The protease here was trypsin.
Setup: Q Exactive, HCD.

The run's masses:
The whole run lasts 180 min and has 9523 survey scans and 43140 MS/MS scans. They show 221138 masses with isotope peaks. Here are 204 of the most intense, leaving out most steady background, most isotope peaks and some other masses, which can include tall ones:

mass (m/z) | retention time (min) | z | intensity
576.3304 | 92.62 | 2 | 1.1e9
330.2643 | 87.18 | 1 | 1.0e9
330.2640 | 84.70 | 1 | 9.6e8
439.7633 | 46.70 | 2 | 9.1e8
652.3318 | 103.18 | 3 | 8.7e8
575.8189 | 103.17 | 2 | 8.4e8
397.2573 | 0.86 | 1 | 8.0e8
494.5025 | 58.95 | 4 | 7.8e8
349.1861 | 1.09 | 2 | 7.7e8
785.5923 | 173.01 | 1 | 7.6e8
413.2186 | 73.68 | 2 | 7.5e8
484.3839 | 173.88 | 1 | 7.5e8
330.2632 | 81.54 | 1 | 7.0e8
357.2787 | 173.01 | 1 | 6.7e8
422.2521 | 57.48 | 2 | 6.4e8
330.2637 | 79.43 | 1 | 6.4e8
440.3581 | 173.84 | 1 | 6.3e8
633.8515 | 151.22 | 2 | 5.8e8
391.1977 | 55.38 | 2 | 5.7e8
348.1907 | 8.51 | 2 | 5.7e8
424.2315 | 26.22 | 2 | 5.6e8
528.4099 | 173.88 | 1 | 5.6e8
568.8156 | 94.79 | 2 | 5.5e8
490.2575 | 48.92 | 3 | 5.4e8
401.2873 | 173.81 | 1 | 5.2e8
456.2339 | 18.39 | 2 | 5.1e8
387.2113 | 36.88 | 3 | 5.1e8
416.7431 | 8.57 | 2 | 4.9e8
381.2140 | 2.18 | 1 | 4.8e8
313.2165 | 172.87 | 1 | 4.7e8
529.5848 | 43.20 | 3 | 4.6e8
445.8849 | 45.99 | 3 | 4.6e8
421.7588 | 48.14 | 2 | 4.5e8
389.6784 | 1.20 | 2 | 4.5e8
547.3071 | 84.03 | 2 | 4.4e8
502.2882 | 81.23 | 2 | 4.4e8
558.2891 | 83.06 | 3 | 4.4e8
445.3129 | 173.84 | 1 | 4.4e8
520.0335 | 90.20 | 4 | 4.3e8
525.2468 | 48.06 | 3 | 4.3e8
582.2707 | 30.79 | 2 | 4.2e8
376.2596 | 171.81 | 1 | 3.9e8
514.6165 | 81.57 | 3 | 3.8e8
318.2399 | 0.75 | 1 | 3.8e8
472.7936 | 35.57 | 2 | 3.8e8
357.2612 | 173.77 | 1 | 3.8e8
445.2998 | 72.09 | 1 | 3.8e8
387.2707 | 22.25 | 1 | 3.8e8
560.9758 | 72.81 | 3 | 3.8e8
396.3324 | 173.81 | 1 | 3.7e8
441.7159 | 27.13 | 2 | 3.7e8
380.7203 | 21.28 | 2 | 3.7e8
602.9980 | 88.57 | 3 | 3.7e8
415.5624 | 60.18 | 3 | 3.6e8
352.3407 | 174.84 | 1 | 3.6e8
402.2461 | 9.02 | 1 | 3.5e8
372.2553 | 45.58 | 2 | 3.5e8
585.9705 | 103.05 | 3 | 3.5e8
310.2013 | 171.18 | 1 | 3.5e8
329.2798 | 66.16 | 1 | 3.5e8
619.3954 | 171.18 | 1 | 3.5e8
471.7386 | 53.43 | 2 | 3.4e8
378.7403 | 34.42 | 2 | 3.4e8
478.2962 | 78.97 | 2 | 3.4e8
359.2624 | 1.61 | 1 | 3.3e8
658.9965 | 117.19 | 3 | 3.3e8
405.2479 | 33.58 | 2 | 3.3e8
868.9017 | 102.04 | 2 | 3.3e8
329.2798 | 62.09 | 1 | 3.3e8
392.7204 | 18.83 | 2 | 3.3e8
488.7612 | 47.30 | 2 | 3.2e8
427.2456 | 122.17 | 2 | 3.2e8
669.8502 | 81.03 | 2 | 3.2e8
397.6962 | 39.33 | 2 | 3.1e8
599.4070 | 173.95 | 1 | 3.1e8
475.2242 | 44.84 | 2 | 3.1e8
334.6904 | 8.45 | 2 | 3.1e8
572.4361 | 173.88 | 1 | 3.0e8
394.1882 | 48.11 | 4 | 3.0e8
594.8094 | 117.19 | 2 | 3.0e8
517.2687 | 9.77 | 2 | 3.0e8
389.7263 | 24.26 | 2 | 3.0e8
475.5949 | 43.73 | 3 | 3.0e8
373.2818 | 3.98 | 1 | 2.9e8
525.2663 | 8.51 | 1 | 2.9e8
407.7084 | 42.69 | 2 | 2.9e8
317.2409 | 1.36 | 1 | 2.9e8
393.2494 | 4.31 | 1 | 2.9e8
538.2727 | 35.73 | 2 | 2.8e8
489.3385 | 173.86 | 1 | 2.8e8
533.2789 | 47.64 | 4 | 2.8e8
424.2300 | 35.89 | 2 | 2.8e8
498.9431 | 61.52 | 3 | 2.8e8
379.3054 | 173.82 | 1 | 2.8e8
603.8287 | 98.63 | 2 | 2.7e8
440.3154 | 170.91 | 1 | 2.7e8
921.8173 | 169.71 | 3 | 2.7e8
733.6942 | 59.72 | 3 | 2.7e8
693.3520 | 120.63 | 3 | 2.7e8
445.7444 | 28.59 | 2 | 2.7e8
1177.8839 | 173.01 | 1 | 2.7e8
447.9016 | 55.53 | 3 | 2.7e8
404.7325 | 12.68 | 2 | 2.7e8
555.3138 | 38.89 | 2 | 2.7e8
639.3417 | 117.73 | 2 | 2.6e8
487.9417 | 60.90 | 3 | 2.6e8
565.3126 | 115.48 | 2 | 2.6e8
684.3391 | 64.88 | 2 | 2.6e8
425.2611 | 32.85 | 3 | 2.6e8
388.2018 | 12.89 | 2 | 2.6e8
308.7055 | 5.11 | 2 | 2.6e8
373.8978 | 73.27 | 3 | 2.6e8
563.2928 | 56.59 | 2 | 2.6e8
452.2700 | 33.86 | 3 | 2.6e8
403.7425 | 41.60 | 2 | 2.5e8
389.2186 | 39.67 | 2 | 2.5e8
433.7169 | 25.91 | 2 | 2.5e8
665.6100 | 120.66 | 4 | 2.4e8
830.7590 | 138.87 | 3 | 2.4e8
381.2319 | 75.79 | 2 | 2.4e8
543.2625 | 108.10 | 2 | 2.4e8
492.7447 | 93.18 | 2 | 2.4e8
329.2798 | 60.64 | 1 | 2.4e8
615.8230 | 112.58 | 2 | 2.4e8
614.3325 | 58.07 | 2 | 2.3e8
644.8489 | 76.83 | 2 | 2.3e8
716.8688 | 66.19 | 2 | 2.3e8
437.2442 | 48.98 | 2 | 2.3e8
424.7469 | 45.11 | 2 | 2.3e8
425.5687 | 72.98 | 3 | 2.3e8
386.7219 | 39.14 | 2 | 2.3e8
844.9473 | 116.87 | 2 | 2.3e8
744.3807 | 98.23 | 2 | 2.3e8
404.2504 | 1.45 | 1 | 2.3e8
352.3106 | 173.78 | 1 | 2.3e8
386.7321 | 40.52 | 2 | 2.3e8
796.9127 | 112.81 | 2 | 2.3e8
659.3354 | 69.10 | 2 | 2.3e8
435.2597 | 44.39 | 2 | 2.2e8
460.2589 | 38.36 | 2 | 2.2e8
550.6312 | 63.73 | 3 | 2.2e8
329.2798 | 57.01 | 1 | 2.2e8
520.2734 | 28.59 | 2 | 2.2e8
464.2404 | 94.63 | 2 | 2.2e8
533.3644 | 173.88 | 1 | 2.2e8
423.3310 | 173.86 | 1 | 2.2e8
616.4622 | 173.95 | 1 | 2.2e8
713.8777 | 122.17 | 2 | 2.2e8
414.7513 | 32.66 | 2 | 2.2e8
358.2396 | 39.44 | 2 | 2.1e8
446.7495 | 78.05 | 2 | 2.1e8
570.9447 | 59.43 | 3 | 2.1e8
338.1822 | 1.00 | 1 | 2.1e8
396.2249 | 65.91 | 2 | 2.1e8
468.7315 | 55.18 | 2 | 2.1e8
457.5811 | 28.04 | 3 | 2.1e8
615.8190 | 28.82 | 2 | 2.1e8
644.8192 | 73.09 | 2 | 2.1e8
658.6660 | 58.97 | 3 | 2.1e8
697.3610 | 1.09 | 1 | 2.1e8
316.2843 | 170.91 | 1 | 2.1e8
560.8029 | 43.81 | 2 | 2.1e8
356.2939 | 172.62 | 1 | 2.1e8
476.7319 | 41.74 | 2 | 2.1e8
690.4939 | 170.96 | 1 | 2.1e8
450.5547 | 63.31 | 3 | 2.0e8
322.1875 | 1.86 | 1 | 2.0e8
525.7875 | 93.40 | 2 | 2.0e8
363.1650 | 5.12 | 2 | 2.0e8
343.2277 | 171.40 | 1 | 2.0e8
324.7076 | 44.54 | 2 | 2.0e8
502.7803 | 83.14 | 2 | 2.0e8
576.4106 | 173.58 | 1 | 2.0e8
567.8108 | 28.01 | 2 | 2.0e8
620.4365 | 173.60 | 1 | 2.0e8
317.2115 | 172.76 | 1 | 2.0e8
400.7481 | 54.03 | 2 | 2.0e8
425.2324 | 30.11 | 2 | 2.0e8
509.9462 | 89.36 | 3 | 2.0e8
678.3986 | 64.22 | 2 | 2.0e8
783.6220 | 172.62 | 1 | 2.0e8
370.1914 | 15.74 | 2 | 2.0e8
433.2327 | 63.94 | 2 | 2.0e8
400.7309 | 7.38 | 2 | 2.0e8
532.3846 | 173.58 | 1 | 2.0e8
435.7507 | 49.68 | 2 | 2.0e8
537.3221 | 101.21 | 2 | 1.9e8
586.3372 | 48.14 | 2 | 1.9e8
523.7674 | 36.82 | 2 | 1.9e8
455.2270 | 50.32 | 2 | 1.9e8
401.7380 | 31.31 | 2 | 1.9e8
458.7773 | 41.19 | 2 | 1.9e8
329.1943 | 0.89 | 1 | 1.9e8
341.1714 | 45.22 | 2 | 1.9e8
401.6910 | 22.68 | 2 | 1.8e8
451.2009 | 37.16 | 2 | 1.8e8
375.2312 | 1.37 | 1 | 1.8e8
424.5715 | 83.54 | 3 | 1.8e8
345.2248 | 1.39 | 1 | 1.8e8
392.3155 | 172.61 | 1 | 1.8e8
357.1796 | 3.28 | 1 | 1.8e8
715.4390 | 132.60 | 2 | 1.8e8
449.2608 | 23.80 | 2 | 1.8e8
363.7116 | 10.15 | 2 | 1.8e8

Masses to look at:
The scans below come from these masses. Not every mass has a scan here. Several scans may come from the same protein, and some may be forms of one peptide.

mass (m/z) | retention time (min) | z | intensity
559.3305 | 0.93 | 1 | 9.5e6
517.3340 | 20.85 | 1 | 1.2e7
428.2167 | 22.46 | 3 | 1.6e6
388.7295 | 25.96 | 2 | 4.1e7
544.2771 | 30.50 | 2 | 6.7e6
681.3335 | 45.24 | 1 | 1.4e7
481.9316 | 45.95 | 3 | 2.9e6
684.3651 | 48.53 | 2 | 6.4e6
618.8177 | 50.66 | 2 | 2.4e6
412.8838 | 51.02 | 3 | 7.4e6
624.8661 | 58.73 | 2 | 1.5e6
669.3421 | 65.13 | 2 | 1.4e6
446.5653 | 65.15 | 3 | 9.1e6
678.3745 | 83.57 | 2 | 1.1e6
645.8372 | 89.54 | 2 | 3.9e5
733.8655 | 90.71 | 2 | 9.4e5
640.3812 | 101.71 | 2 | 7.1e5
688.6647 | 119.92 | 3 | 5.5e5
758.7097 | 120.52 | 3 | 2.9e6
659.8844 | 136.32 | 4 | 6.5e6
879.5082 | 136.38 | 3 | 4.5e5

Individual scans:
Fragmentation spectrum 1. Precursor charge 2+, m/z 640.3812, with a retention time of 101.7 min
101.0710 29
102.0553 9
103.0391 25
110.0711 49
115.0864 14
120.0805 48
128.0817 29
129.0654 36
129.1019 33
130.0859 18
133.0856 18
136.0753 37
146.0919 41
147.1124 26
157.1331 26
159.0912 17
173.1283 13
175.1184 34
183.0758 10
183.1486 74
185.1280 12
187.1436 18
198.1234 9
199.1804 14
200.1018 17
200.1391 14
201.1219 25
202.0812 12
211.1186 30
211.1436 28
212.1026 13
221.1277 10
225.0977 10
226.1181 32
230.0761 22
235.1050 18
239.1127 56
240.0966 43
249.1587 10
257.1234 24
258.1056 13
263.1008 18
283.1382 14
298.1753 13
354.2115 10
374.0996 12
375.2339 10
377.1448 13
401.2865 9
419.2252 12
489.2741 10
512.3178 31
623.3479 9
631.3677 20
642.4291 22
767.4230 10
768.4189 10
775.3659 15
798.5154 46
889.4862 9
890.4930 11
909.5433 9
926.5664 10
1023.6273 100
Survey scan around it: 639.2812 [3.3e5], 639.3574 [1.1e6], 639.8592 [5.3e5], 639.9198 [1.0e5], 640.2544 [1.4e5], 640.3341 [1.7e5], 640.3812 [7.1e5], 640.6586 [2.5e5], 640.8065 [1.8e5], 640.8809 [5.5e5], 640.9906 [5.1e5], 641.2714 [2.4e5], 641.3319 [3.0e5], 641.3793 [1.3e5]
Call: QQPQGVLQLLR (99%)
Fragment annotation:
1023.6273,y9
239.1127,b2-H2O
798.5154,y7
240.0966,b2-NH3
175.1184,y1
512.3178,y9++
101.0710,a1
257.1234,b2
642.4291,y5
631.3677,parent-H2O++
283.1382,int PQG
926.5664,y8
909.5433,y8-NH3
401.2865,y3
623.3479,int PQGVLQ

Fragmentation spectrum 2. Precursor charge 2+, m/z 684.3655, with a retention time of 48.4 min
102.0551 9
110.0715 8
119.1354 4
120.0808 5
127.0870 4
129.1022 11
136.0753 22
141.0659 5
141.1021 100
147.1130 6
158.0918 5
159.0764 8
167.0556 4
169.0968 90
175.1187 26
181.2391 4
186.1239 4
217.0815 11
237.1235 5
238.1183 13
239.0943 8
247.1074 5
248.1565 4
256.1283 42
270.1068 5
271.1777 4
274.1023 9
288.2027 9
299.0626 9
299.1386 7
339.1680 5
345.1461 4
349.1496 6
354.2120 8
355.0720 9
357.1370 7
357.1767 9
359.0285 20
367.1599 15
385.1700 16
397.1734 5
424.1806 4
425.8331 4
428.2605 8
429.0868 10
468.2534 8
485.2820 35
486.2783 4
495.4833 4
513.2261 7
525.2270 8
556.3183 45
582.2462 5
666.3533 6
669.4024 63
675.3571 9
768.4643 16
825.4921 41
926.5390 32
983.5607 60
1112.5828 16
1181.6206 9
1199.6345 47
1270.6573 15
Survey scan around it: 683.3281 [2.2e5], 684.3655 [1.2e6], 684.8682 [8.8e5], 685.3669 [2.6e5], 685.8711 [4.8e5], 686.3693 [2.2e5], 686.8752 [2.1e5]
Call: PASEGTGVIAGGPVR (99%)
Fragment annotation:
141.1021,a2
169.0968,b2
669.4024,y7
983.5607,y11
1199.6345,y13
556.3183,y6
256.1283,b3
825.4921,y9
485.2820,y5
926.5390,y10
175.1187,y1
768.4643,y8
385.1700,b4
367.1599,b4-H2O
238.1183,b3-H2O
217.0815,int SE
102.0551,Imm-E
357.1767,a4
675.3571,parent-H2O++
274.1023,int SEG
1181.6206,y13-H2O
428.2605,y4
354.2120,y3-NH3
159.0764,int AS
525.2270,b6-H2O
468.2534,y5-NH3
582.2462,b7-H2O
141.0659,int AS-H2O
158.0918,y1-NH3
424.1806,b5-H2O

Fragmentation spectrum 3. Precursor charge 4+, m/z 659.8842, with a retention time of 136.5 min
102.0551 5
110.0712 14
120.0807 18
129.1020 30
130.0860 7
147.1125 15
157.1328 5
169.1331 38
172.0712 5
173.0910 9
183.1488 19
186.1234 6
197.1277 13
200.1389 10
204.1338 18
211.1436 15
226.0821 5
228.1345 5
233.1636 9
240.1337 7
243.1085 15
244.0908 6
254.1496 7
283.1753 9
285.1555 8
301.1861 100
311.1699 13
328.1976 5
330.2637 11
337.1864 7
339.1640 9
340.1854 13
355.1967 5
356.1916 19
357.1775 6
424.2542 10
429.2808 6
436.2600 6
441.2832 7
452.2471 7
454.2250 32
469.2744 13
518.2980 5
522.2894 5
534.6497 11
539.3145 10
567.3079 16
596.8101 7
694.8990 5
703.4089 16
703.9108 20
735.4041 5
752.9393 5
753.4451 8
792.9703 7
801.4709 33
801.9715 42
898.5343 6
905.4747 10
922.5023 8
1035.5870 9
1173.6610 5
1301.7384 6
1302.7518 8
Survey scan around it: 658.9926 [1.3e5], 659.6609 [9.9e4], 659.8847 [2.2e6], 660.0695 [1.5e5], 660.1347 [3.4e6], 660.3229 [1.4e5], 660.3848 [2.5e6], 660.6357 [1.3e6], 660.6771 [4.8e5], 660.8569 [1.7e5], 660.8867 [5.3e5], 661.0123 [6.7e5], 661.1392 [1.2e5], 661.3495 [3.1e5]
Call: IGNALPLENIPVGTVIHNIELKPGK (99%)
Fragment annotation:
301.1861,y3
801.9715,y15++ 13C
169.1331,int PV-CO
801.4709,y15++
454.2250,int PLEN
129.1020,y1-H2O
703.9108,y13++ 13C
356.1916,b4
183.1488,int LP-CO
204.1338,y2
703.4089,y13++
147.1125,y1
243.1085,int GNA
211.1436,int LP
110.0712,Imm-H
197.1277,int PV
340.1854,int PLE
469.2744,b5
534.6497,y15+++
200.1389,int NI-CO
905.4747,b9-NH3
424.2542,int NIPV
1035.5870,b10
339.1640,b4-NH3
283.1753,y3-H2O
285.1555,b3
922.5023,b9
753.4451,y14++ 13C
452.2471,b5-NH3
130.0860,y1-NH3
441.2832,a5
254.1496,int PVG
429.2808,y4
244.0908,int EN
898.5343,y8
357.1775,int LEN
186.1234,y2-H2O
172.0712,int GN
228.1345,int NI
102.0551,Imm-E
355.1967,int PVGT
328.1976,a4
752.9393,y14++
226.0821,int EN-H2O
518.2980,y9++
694.8990,y13-NH3++

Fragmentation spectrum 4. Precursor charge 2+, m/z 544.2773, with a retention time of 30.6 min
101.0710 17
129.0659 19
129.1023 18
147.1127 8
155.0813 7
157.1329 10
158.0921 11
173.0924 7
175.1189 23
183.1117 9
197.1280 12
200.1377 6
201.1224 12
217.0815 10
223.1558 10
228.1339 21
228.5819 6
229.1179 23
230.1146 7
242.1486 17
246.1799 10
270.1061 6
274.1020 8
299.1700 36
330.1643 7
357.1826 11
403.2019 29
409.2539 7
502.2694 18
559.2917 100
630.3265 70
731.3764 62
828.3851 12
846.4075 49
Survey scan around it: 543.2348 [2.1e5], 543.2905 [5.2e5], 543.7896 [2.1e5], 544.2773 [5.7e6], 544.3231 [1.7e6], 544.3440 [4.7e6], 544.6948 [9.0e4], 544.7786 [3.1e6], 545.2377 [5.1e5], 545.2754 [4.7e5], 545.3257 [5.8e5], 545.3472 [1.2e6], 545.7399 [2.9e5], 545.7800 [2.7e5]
Call: GALDTAGVNNR (99%)
Fragment annotation:
559.2917,y5
630.3265,y6
731.3764,y7
846.4075,y8
403.2019,y3
175.1189,y1
229.1179,int LD
228.1339,int AGV
129.0659,b2
502.2694,y4
242.1486,b3
101.0710,a2
201.1224,int LD-CO
828.3851,y8-H2O
357.1826,b4
158.0921,y1-NH3
217.0815,int DT
330.1643,int LDT
230.1146,int TAG
155.0813,int TA-H2O
173.0924,int TA

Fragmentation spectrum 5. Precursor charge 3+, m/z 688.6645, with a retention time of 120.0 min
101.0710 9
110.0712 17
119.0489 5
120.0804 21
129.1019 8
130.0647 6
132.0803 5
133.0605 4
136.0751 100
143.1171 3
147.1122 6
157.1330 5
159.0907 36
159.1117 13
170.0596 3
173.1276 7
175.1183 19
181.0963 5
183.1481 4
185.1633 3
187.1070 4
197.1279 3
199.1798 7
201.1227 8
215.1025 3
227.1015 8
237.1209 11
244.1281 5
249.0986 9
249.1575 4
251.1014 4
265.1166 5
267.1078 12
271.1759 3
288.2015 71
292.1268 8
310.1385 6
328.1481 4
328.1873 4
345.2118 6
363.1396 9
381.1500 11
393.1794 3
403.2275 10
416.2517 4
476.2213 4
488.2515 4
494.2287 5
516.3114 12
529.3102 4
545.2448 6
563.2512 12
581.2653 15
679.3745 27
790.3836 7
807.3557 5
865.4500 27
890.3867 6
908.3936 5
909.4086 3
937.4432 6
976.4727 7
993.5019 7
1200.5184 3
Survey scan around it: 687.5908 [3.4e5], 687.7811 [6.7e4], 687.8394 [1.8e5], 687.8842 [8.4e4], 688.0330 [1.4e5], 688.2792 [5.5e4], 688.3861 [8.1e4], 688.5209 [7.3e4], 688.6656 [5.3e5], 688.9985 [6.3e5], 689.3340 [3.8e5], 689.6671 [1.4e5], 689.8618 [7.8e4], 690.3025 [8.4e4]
Call: EHNLSPETYQWYLDLR (99%)
Fragment annotation:
136.0751,Imm-Y
288.2015,y2
159.0907,Imm-W
679.3745,y5
865.4500,y6
175.1183,y1
110.0712,Imm-H
581.2653,b5
267.1078,b2
516.3114,y4
563.2512,b5-H2O
237.1209,int TY-CO
381.1500,b3
403.2275,y3
249.0986,b2-H2O
101.0710,Imm-Q
363.1396,b3-H2O
227.1015,int PE
292.1268,int YQ
201.1227,int LS
993.5019,y7
173.1276,int LS-CO
976.4727,y7-NH3
310.1385,int PET-H2O
890.3867,b8-H2O
494.2287,b4
265.1166,int TY
807.3557,b7
328.1481,int PET
488.2515,y7-H2O++
476.2213,b4-H2O
271.1759,y2-NH3

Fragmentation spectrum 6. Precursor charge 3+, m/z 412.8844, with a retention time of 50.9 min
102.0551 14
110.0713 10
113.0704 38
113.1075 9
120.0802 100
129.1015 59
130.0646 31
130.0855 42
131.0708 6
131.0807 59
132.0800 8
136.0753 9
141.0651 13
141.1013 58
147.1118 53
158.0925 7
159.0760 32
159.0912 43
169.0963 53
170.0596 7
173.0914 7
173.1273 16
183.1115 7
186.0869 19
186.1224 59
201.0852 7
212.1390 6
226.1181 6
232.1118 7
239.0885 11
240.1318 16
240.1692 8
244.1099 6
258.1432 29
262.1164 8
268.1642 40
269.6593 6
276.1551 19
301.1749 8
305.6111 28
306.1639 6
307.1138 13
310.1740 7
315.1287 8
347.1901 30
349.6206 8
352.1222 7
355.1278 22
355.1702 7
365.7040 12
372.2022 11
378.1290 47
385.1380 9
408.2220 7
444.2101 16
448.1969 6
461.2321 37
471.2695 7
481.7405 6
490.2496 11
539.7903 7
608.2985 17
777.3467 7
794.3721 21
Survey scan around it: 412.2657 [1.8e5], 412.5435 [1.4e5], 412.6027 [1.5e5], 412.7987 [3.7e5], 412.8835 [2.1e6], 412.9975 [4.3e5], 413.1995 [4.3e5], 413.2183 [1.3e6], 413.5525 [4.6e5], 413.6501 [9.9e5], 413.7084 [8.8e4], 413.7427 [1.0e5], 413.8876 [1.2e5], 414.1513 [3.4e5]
Call: GTVK[Carbamidomethyl]WFNAEK (90%)
Fragment annotation:
120.0802,Imm-F
131.0807,a2
129.1015,y1-H2O
147.1118,y1
159.0912,Imm-W
130.0855,y1-NH3
461.2321,y4
159.0760,b2
347.1901,y3
258.1432,b3
794.3721,y6
276.1551,y2
186.0869,int NA
608.2985,y5
240.1318,b3-H2O
444.2101,y4-NH3
102.0551,Imm-E
141.0651,b2-H2O
372.2022,int K[Carbamidomethyl]W
490.2496,y7++
315.1287,int NAE
262.1164,int FN
777.3467,y6-NH3
158.0925,int NA-CO
173.0914,int AE-CO
471.2695,int VK[Carbamidomethyl]W
201.0852,int AE
448.1969,int WFN
481.7405,y7-NH3++
306.1639,b5-H2O++

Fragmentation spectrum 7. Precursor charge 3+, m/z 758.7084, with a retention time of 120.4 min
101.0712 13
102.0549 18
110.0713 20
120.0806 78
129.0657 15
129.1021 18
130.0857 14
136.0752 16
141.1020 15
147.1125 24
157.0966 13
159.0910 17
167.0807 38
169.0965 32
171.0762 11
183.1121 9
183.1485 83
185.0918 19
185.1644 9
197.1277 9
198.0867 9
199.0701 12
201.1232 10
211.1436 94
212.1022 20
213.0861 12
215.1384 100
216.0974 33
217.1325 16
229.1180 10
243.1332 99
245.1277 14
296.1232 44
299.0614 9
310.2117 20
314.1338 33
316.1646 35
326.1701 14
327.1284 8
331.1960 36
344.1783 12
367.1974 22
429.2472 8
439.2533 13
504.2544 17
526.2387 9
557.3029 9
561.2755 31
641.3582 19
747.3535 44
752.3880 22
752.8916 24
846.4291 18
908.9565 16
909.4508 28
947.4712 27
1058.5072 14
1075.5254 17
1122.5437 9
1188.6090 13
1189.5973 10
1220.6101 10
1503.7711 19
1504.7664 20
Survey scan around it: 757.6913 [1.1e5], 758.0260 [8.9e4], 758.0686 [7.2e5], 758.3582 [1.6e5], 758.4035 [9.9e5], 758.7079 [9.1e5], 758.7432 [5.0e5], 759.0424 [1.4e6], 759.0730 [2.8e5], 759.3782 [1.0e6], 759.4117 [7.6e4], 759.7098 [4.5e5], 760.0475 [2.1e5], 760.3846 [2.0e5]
Call: IE[Methyl]SNPSEPAFLQTVWGHGYK (25%)
Fragment annotation:
120.0806,Imm-F
296.1232,int PSE-H2O
747.3535,y6
316.1646,int PAF
314.1338,int PSE
561.2755,y5
909.4508,y16++ 13C
947.4712,y8
147.1125,y1
752.8916,y13++ 13C
367.1974,y3
752.3880,y13++
110.0713,Imm-H
1504.7664,y13 13C
1503.7711,y13
129.1021,y1-H2O
846.4291,y7
102.0549,Imm-E
1075.5254,y9
504.2544,y4
159.0910,Imm-W
908.9565,y16++
136.0752,Imm-Y
130.0857,y1-NH3
326.1701,b3-H2O
1058.5072,y9-NH3
1188.6090,y10
101.0712,Imm-Q
344.1783,b3
557.3029,int PAFLQ
429.2472,int PAFL

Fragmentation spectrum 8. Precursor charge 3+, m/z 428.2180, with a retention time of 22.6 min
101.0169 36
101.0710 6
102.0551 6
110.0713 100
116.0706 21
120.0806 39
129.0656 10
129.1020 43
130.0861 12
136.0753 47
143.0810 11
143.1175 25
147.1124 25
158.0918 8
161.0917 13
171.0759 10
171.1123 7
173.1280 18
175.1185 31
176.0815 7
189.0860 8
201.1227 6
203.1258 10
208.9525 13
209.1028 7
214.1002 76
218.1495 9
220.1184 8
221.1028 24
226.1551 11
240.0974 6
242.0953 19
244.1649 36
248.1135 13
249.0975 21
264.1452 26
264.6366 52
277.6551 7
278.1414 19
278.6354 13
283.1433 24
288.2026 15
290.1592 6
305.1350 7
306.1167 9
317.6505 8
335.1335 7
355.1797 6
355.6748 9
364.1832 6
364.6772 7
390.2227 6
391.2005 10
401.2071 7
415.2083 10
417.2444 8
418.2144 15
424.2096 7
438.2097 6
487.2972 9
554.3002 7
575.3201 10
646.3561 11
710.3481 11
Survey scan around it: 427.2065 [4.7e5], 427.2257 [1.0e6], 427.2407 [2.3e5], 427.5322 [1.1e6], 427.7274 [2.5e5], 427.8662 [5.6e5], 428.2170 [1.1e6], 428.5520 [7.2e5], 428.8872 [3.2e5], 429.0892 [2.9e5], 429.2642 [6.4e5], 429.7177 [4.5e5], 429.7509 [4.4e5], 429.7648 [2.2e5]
Call: QHGLHATFM[Oxidation]PK (99%)
Fragment annotation:
110.0713,Imm-H
129.1020,y1-H2O
120.0806,Imm-F
244.1649,y2
147.1124,y1
249.0975,b2-NH3
278.1414,b5-H2O++
418.2144,b4-H2O
248.1135,b2-H2O
278.6354,b5-NH3++
130.0861,y1-NH3
226.1551,y2-H2O
710.3481,y6
646.3561,y6-CH4SO
575.3201,y5-CH4SO
415.2083,y7-H2O++
391.2005,y3
306.1167,b3-NH3
305.1350,b3-H2O
424.2096,y7++
364.6772,b7-NH3++
101.0710,a1
438.2097,b8-NH3++
364.1832,b7-H2O++

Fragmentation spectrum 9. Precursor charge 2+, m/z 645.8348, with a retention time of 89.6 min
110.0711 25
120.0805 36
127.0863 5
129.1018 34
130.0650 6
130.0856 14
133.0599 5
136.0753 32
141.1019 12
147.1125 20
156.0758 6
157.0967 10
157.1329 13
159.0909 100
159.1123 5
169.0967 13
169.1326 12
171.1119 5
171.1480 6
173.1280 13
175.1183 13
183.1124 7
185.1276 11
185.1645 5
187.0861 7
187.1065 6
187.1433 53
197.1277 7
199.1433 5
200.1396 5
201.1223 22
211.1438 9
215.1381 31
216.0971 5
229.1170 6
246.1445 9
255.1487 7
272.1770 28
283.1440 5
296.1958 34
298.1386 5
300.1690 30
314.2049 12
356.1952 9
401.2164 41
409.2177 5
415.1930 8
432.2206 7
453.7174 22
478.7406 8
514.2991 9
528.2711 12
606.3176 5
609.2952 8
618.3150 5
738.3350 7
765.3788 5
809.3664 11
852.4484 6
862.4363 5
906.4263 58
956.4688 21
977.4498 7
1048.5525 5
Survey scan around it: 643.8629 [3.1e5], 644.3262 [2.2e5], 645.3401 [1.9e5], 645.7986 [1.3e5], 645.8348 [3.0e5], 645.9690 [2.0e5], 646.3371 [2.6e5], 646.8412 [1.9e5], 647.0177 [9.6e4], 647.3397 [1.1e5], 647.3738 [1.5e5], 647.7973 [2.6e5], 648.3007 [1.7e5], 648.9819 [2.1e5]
Call: LSLAPAEAEFSR (99%)
Fragment annotation:
906.4263,y8
120.0805,Imm-F
296.1958,b3-H2O
201.1223,b2
453.7174,y8++
175.1183,y1
173.1280,a2
314.2049,b3
809.3664,y7
609.2952,y5
977.4498,y9
183.1124,b2-H2O
738.3350,y6
409.2177,y3
298.1386,int PAE

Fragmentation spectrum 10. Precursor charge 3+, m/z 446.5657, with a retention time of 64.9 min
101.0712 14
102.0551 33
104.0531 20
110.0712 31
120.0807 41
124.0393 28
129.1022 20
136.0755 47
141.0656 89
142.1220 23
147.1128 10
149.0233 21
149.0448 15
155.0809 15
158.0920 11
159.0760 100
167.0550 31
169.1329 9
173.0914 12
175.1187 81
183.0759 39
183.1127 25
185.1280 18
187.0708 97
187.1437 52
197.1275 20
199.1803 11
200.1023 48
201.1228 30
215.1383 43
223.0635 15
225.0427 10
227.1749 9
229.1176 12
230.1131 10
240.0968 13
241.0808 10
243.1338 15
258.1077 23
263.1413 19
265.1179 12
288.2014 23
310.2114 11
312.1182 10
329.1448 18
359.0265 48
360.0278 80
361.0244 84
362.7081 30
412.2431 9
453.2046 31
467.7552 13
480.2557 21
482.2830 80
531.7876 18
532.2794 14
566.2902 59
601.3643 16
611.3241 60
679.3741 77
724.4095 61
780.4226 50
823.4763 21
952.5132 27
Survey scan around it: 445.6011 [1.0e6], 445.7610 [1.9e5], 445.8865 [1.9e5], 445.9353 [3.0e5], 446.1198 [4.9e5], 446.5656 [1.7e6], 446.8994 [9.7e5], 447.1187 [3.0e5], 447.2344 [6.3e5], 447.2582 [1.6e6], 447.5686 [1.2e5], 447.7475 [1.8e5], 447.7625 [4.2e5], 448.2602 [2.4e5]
Call: GEAQEVLEGHLR (99%)
Fragment annotation:
159.0760,a2
187.0708,b2
175.1187,y1
482.2830,y4
724.4095,y6
611.3241,y5
102.0551,Imm-E
110.0712,Imm-H
362.7081,y6++
952.5132,y8
258.1077,b3
288.2014,y2
823.4763,y7
329.1448,int EAQ
531.7876,y9-H2O++
532.2794,y9-NH3++
101.0712,Imm-Q
467.7552,y8-H2O++
240.0968,b3-H2O
158.0920,y1-NH3
230.1131,a3
412.2431,y7++

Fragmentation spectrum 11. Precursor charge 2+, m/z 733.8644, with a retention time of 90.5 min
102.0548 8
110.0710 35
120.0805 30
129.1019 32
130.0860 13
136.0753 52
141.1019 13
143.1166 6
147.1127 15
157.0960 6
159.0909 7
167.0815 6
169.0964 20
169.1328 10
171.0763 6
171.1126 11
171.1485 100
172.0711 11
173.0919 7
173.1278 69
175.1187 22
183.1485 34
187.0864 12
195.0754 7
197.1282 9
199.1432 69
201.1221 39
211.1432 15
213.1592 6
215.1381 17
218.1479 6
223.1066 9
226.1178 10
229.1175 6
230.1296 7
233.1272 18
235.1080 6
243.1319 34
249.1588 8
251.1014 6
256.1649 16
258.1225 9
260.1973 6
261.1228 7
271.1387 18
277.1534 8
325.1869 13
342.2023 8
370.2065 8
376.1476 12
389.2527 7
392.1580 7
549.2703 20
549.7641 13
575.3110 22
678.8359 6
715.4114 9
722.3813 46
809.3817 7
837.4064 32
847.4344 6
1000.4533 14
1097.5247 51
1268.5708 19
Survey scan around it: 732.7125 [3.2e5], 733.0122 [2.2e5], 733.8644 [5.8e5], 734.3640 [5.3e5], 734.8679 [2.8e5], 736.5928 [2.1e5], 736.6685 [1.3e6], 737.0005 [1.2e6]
Call: VVGNPYDFGETIR (99%)
Fragment annotation:
171.1485,a2
199.1432,b2
136.0753,Imm-Y
1097.5247,y9
722.3813,y6
837.4064,y7
129.1019,int VG-CO
120.0805,Imm-F
175.1187,y1
575.3110,y5
549.2703,y9++
233.1272,int PY-CO
271.1387,int VGN
215.1381,int TI
256.1649,b3
376.1476,int PYD
172.0711,int GN
197.1282,int TI-H2O
370.2065,b4
102.0548,Imm-E
389.2527,y3
261.1228,int PY
157.0960,int VG

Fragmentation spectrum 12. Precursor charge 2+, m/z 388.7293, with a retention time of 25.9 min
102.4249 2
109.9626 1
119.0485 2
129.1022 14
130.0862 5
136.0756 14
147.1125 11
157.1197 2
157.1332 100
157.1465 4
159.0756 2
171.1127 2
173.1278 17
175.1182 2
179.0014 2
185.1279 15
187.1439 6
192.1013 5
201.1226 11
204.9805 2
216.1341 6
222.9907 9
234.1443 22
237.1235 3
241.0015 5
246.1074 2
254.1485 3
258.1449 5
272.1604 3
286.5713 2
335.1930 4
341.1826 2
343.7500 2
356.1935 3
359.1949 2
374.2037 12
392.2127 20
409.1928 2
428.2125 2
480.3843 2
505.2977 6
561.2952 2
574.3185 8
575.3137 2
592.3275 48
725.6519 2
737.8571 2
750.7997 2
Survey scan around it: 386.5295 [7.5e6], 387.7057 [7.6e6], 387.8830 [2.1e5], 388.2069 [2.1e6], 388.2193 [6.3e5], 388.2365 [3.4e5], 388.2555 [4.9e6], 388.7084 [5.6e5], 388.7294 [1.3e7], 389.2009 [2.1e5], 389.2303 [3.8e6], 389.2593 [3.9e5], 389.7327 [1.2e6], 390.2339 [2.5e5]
Call: AISLGTSK (99%)
Fragment annotation:
157.1332,a2
592.3275,y6
234.1443,y2
392.2127,y4
173.1278,int IS-CO
185.1279,b2
129.1022,y1-H2O
374.2037,y4-H2O
147.1125,y1
201.1226,int IS
574.3185,y6-H2O
505.2977,y5
216.1341,y2-H2O
130.0862,y1-NH3
258.1449,int SLG
335.1930,y3
254.1485,b3-H2O
272.1604,b3
159.0756,int GT
246.1074,int GTS
171.1127,int LG

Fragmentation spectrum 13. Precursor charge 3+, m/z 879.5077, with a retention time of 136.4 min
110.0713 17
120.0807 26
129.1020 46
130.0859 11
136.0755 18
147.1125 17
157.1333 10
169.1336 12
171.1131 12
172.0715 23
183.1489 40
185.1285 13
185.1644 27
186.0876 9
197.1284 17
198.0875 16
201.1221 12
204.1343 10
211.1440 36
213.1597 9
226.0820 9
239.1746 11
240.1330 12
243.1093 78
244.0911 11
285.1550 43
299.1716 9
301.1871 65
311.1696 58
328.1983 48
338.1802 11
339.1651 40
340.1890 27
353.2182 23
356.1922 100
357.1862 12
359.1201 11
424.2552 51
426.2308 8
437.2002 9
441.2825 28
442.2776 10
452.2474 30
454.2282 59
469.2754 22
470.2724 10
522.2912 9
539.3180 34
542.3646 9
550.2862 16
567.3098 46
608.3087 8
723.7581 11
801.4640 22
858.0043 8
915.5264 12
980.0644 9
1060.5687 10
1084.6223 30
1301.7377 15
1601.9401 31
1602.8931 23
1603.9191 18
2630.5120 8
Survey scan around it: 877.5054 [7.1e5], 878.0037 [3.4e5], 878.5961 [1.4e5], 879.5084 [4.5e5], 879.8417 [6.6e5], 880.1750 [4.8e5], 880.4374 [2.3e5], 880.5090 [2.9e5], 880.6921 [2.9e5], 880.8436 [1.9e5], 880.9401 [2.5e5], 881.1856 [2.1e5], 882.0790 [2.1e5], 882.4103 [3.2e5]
The same neutral mass as scan 3, at another charge and at about the same time. The peaks in common include scan 3's b3, b4, b5, y1, y2, y3 and y15++.
Call: IGNALPLENIPVGTVIHNIELKPGK (90%)
Fragment annotation:
356.1922,b4
243.1093,int GNA
301.1871,y3
454.2282,int PLEN
424.2552,int NIPV
328.1983,a4
129.1020,y1-H2O
567.3098,int PLENI
285.1550,b3
339.1651,b4-NH3
1601.9401,b16
1084.6223,y20++
452.2474,b5-NH3
441.2825,a5
340.1890,int PLE
469.2754,b5
801.4640,y15++
147.1125,y1
110.0713,Imm-H
171.1131,b2
130.0859,y1-NH3
338.1802,b4-H2O
204.1343,y2
299.1716,int NAL
542.3646,y5
858.0043,y16++

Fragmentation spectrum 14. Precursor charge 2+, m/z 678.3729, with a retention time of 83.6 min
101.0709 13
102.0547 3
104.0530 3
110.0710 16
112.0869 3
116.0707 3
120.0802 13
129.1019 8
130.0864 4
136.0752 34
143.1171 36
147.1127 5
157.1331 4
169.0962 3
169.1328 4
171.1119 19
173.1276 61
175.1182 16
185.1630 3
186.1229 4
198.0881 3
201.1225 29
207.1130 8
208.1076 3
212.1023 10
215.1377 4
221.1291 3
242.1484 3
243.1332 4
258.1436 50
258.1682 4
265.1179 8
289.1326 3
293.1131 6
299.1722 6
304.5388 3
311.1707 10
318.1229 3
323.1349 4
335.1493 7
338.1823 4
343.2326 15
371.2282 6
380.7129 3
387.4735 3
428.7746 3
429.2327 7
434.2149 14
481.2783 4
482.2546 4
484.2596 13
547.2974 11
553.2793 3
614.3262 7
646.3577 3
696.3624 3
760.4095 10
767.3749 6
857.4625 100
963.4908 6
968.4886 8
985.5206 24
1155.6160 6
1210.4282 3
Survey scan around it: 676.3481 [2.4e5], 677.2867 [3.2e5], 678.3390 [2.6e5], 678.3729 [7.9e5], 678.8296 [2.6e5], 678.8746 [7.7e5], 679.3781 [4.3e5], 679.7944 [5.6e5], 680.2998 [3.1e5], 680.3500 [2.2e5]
Call: SIGIQPNVIVC[Carbamidomethyl]R (99%)
Fragment annotation:
857.4625,y7
173.1276,a2
258.1436,b3
143.1171,int IG-CO
201.1225,b2
985.5206,y8
171.1119,int IG
175.1182,y1
343.2326,a4
434.2149,y3
101.0709,Imm-Q
547.2974,y4
760.4095,y6
311.1707,int PNV
212.1023,int PN
968.4886,y8-NH3
335.1493,y2
429.2327,y7++
371.2282,b4
1155.6160,y10
299.1722,int GIQ
481.2783,b5-H2O
482.2546,b5-NH3
646.3577,y5
380.7129,y6++
242.1484,int IQ
318.1229,y2-NH3
112.0869,Imm-R-NH3

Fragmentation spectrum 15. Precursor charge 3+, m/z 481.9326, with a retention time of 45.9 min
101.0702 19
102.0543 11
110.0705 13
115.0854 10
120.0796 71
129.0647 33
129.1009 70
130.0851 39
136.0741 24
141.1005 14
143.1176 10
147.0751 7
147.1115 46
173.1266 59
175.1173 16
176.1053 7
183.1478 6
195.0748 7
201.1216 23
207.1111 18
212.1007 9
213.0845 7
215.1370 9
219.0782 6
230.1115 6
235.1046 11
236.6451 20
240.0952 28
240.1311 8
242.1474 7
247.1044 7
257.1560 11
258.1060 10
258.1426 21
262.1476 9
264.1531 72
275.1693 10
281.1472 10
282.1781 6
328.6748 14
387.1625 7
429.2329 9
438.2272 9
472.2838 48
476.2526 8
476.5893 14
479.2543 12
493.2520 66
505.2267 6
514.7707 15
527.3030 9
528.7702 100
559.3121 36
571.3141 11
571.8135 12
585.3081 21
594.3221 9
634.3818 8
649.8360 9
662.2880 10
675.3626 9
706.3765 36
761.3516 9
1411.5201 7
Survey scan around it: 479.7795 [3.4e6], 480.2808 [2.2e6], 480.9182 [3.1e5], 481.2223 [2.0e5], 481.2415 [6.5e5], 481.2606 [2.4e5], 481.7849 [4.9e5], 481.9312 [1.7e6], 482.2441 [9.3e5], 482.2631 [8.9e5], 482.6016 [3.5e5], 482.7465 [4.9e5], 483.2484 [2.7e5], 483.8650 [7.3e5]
Call: RRVDELSEALQK (99%)
Fragment annotation:
528.7702,b9++
264.1531,b4++
129.1009,y1-H2O
493.2520,b8++
147.1115,y1
130.0851,y1-NH3
258.1426,y2-NH3
585.3081,b10++
101.0702,Imm-Q
328.6748,b5++
102.0543,Imm-E
257.1560,y2-H2O
275.1693,y2
527.3030,b4
675.3626,y6
476.2526,parent-NH3+++

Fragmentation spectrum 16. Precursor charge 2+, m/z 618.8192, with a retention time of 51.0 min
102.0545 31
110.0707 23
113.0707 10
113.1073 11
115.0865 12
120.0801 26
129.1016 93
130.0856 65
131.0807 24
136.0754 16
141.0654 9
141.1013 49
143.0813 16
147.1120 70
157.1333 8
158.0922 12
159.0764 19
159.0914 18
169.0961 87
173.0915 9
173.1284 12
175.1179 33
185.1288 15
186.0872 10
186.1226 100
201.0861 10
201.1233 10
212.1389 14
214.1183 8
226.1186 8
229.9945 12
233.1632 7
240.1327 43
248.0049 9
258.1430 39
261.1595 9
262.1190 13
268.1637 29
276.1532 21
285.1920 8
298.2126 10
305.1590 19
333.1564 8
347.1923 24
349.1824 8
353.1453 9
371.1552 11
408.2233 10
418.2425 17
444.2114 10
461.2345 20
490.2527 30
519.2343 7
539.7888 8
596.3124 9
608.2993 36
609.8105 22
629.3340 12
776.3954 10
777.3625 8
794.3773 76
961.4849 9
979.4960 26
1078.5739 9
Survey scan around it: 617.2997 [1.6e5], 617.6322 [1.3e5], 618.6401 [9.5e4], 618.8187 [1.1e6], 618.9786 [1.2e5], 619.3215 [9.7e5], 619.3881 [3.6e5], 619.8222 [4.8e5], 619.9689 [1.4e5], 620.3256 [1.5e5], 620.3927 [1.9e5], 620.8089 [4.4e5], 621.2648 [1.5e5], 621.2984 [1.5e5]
The same neutral mass as scan 6, in a different charge state and at about the same time. Shared peaks include scan 6's b3, y1, y2, y3, y4, y5, y6 and y7++.
Call: GTVK[Carbamidomethyl]WFNAEK (90%)
Fragment annotation:
129.1016,y1-H2O
794.3773,y6
147.1120,y1
130.0856,y1-NH3
240.1327,b3-H2O
258.1430,b3
608.2993,y5
102.0545,Imm-E
490.2527,y7++
979.4960,y7
120.0801,Imm-F
131.0807,a2
347.1923,y3
609.8105,parent-H2O++
276.1532,y2
461.2345,y4
159.0764,b2
159.0914,Imm-W
262.1190,int FN
629.3340,b5
173.1284,int TV-CO
158.0922,int NA-CO
201.1233,int TV
201.0861,int AE
186.0872,int NA
776.3954,b6
444.2114,y4-NH3
173.0915,int AE-CO
1078.5739,y8
141.0654,b2-H2O
961.4849,b8
539.7888,y8++
777.3625,y6-NH3
333.1564,int FNA
285.1920,int VK[Carbamidomethyl]
519.2343,int WFNA

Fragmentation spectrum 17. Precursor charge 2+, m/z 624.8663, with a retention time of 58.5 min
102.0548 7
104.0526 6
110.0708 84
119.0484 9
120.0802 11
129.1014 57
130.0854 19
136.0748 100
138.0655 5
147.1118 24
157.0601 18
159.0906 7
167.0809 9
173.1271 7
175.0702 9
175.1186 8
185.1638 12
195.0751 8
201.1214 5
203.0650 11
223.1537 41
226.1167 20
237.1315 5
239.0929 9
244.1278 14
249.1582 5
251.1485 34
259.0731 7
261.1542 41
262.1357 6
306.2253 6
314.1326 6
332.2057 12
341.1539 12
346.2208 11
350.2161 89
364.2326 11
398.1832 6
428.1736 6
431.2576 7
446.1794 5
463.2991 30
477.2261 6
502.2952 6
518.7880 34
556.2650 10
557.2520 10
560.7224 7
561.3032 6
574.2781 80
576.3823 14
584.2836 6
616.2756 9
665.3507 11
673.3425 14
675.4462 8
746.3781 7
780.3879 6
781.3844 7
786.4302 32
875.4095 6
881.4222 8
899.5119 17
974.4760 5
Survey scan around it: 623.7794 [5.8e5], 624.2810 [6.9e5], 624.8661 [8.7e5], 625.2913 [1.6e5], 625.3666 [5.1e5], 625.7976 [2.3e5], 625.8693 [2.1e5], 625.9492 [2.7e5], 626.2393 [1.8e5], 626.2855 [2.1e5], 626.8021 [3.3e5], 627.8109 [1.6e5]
Call: LVHILVPSENK (99%)
Fragment annotation:
350.2161,b3
110.0708,Imm-H
574.2781,y5
129.1014,y1-H2O
223.1537,int HI-CO
261.1542,y2
251.1485,int HI
518.7880,y9++
786.4302,y7
463.2991,b4
147.1118,y1
130.0854,y1-NH3
899.5119,y8
673.3425,y6
576.3823,b5
244.1278,y2-NH3
332.2057,b3-H2O
185.1638,a2
364.2326,int HIL
557.2520,y5-NH3
556.2650,y5-H2O
675.4462,b6
102.0548,Imm-E
428.1736,int PSEN
314.1326,int PSE
477.2261,y4
237.1315,int VH

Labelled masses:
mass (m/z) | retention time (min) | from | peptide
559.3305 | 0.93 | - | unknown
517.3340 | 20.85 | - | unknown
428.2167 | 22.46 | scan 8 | QHGLHATFM[Oxidation]PK
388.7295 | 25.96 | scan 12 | AISLGTSK
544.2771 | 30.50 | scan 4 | GALDTAGVNNR
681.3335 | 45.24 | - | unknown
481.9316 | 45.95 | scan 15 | RRVDELSEALQK
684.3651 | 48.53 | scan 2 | PASEGTGVIAGGPVR
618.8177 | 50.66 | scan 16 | GTVK[Carbamidomethyl]WFNAEK
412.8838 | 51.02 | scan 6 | GTVK[Carbamidomethyl]WFNAEK
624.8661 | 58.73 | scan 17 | LVHILVPSENK
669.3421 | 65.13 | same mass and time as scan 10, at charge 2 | GEAQEVLEGHLR
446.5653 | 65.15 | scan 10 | GEAQEVLEGHLR
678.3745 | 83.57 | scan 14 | SIGIQPNVIVC[Carbamidomethyl]R
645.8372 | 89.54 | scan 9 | LSLAPAEAEFSR
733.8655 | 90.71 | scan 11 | VVGNPYDFGETIR
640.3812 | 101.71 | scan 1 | QQPQGVLQLLR
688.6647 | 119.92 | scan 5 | EHNLSPETYQWYLDLR
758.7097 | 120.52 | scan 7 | IE[Methyl]SNPSEPAFLQTVWGHGYK (only a guess)
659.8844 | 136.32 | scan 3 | IGNALPLENIPVGTVIHNIELKPGK
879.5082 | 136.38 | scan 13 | IGNALPLENIPVGTVIHNIELKPGK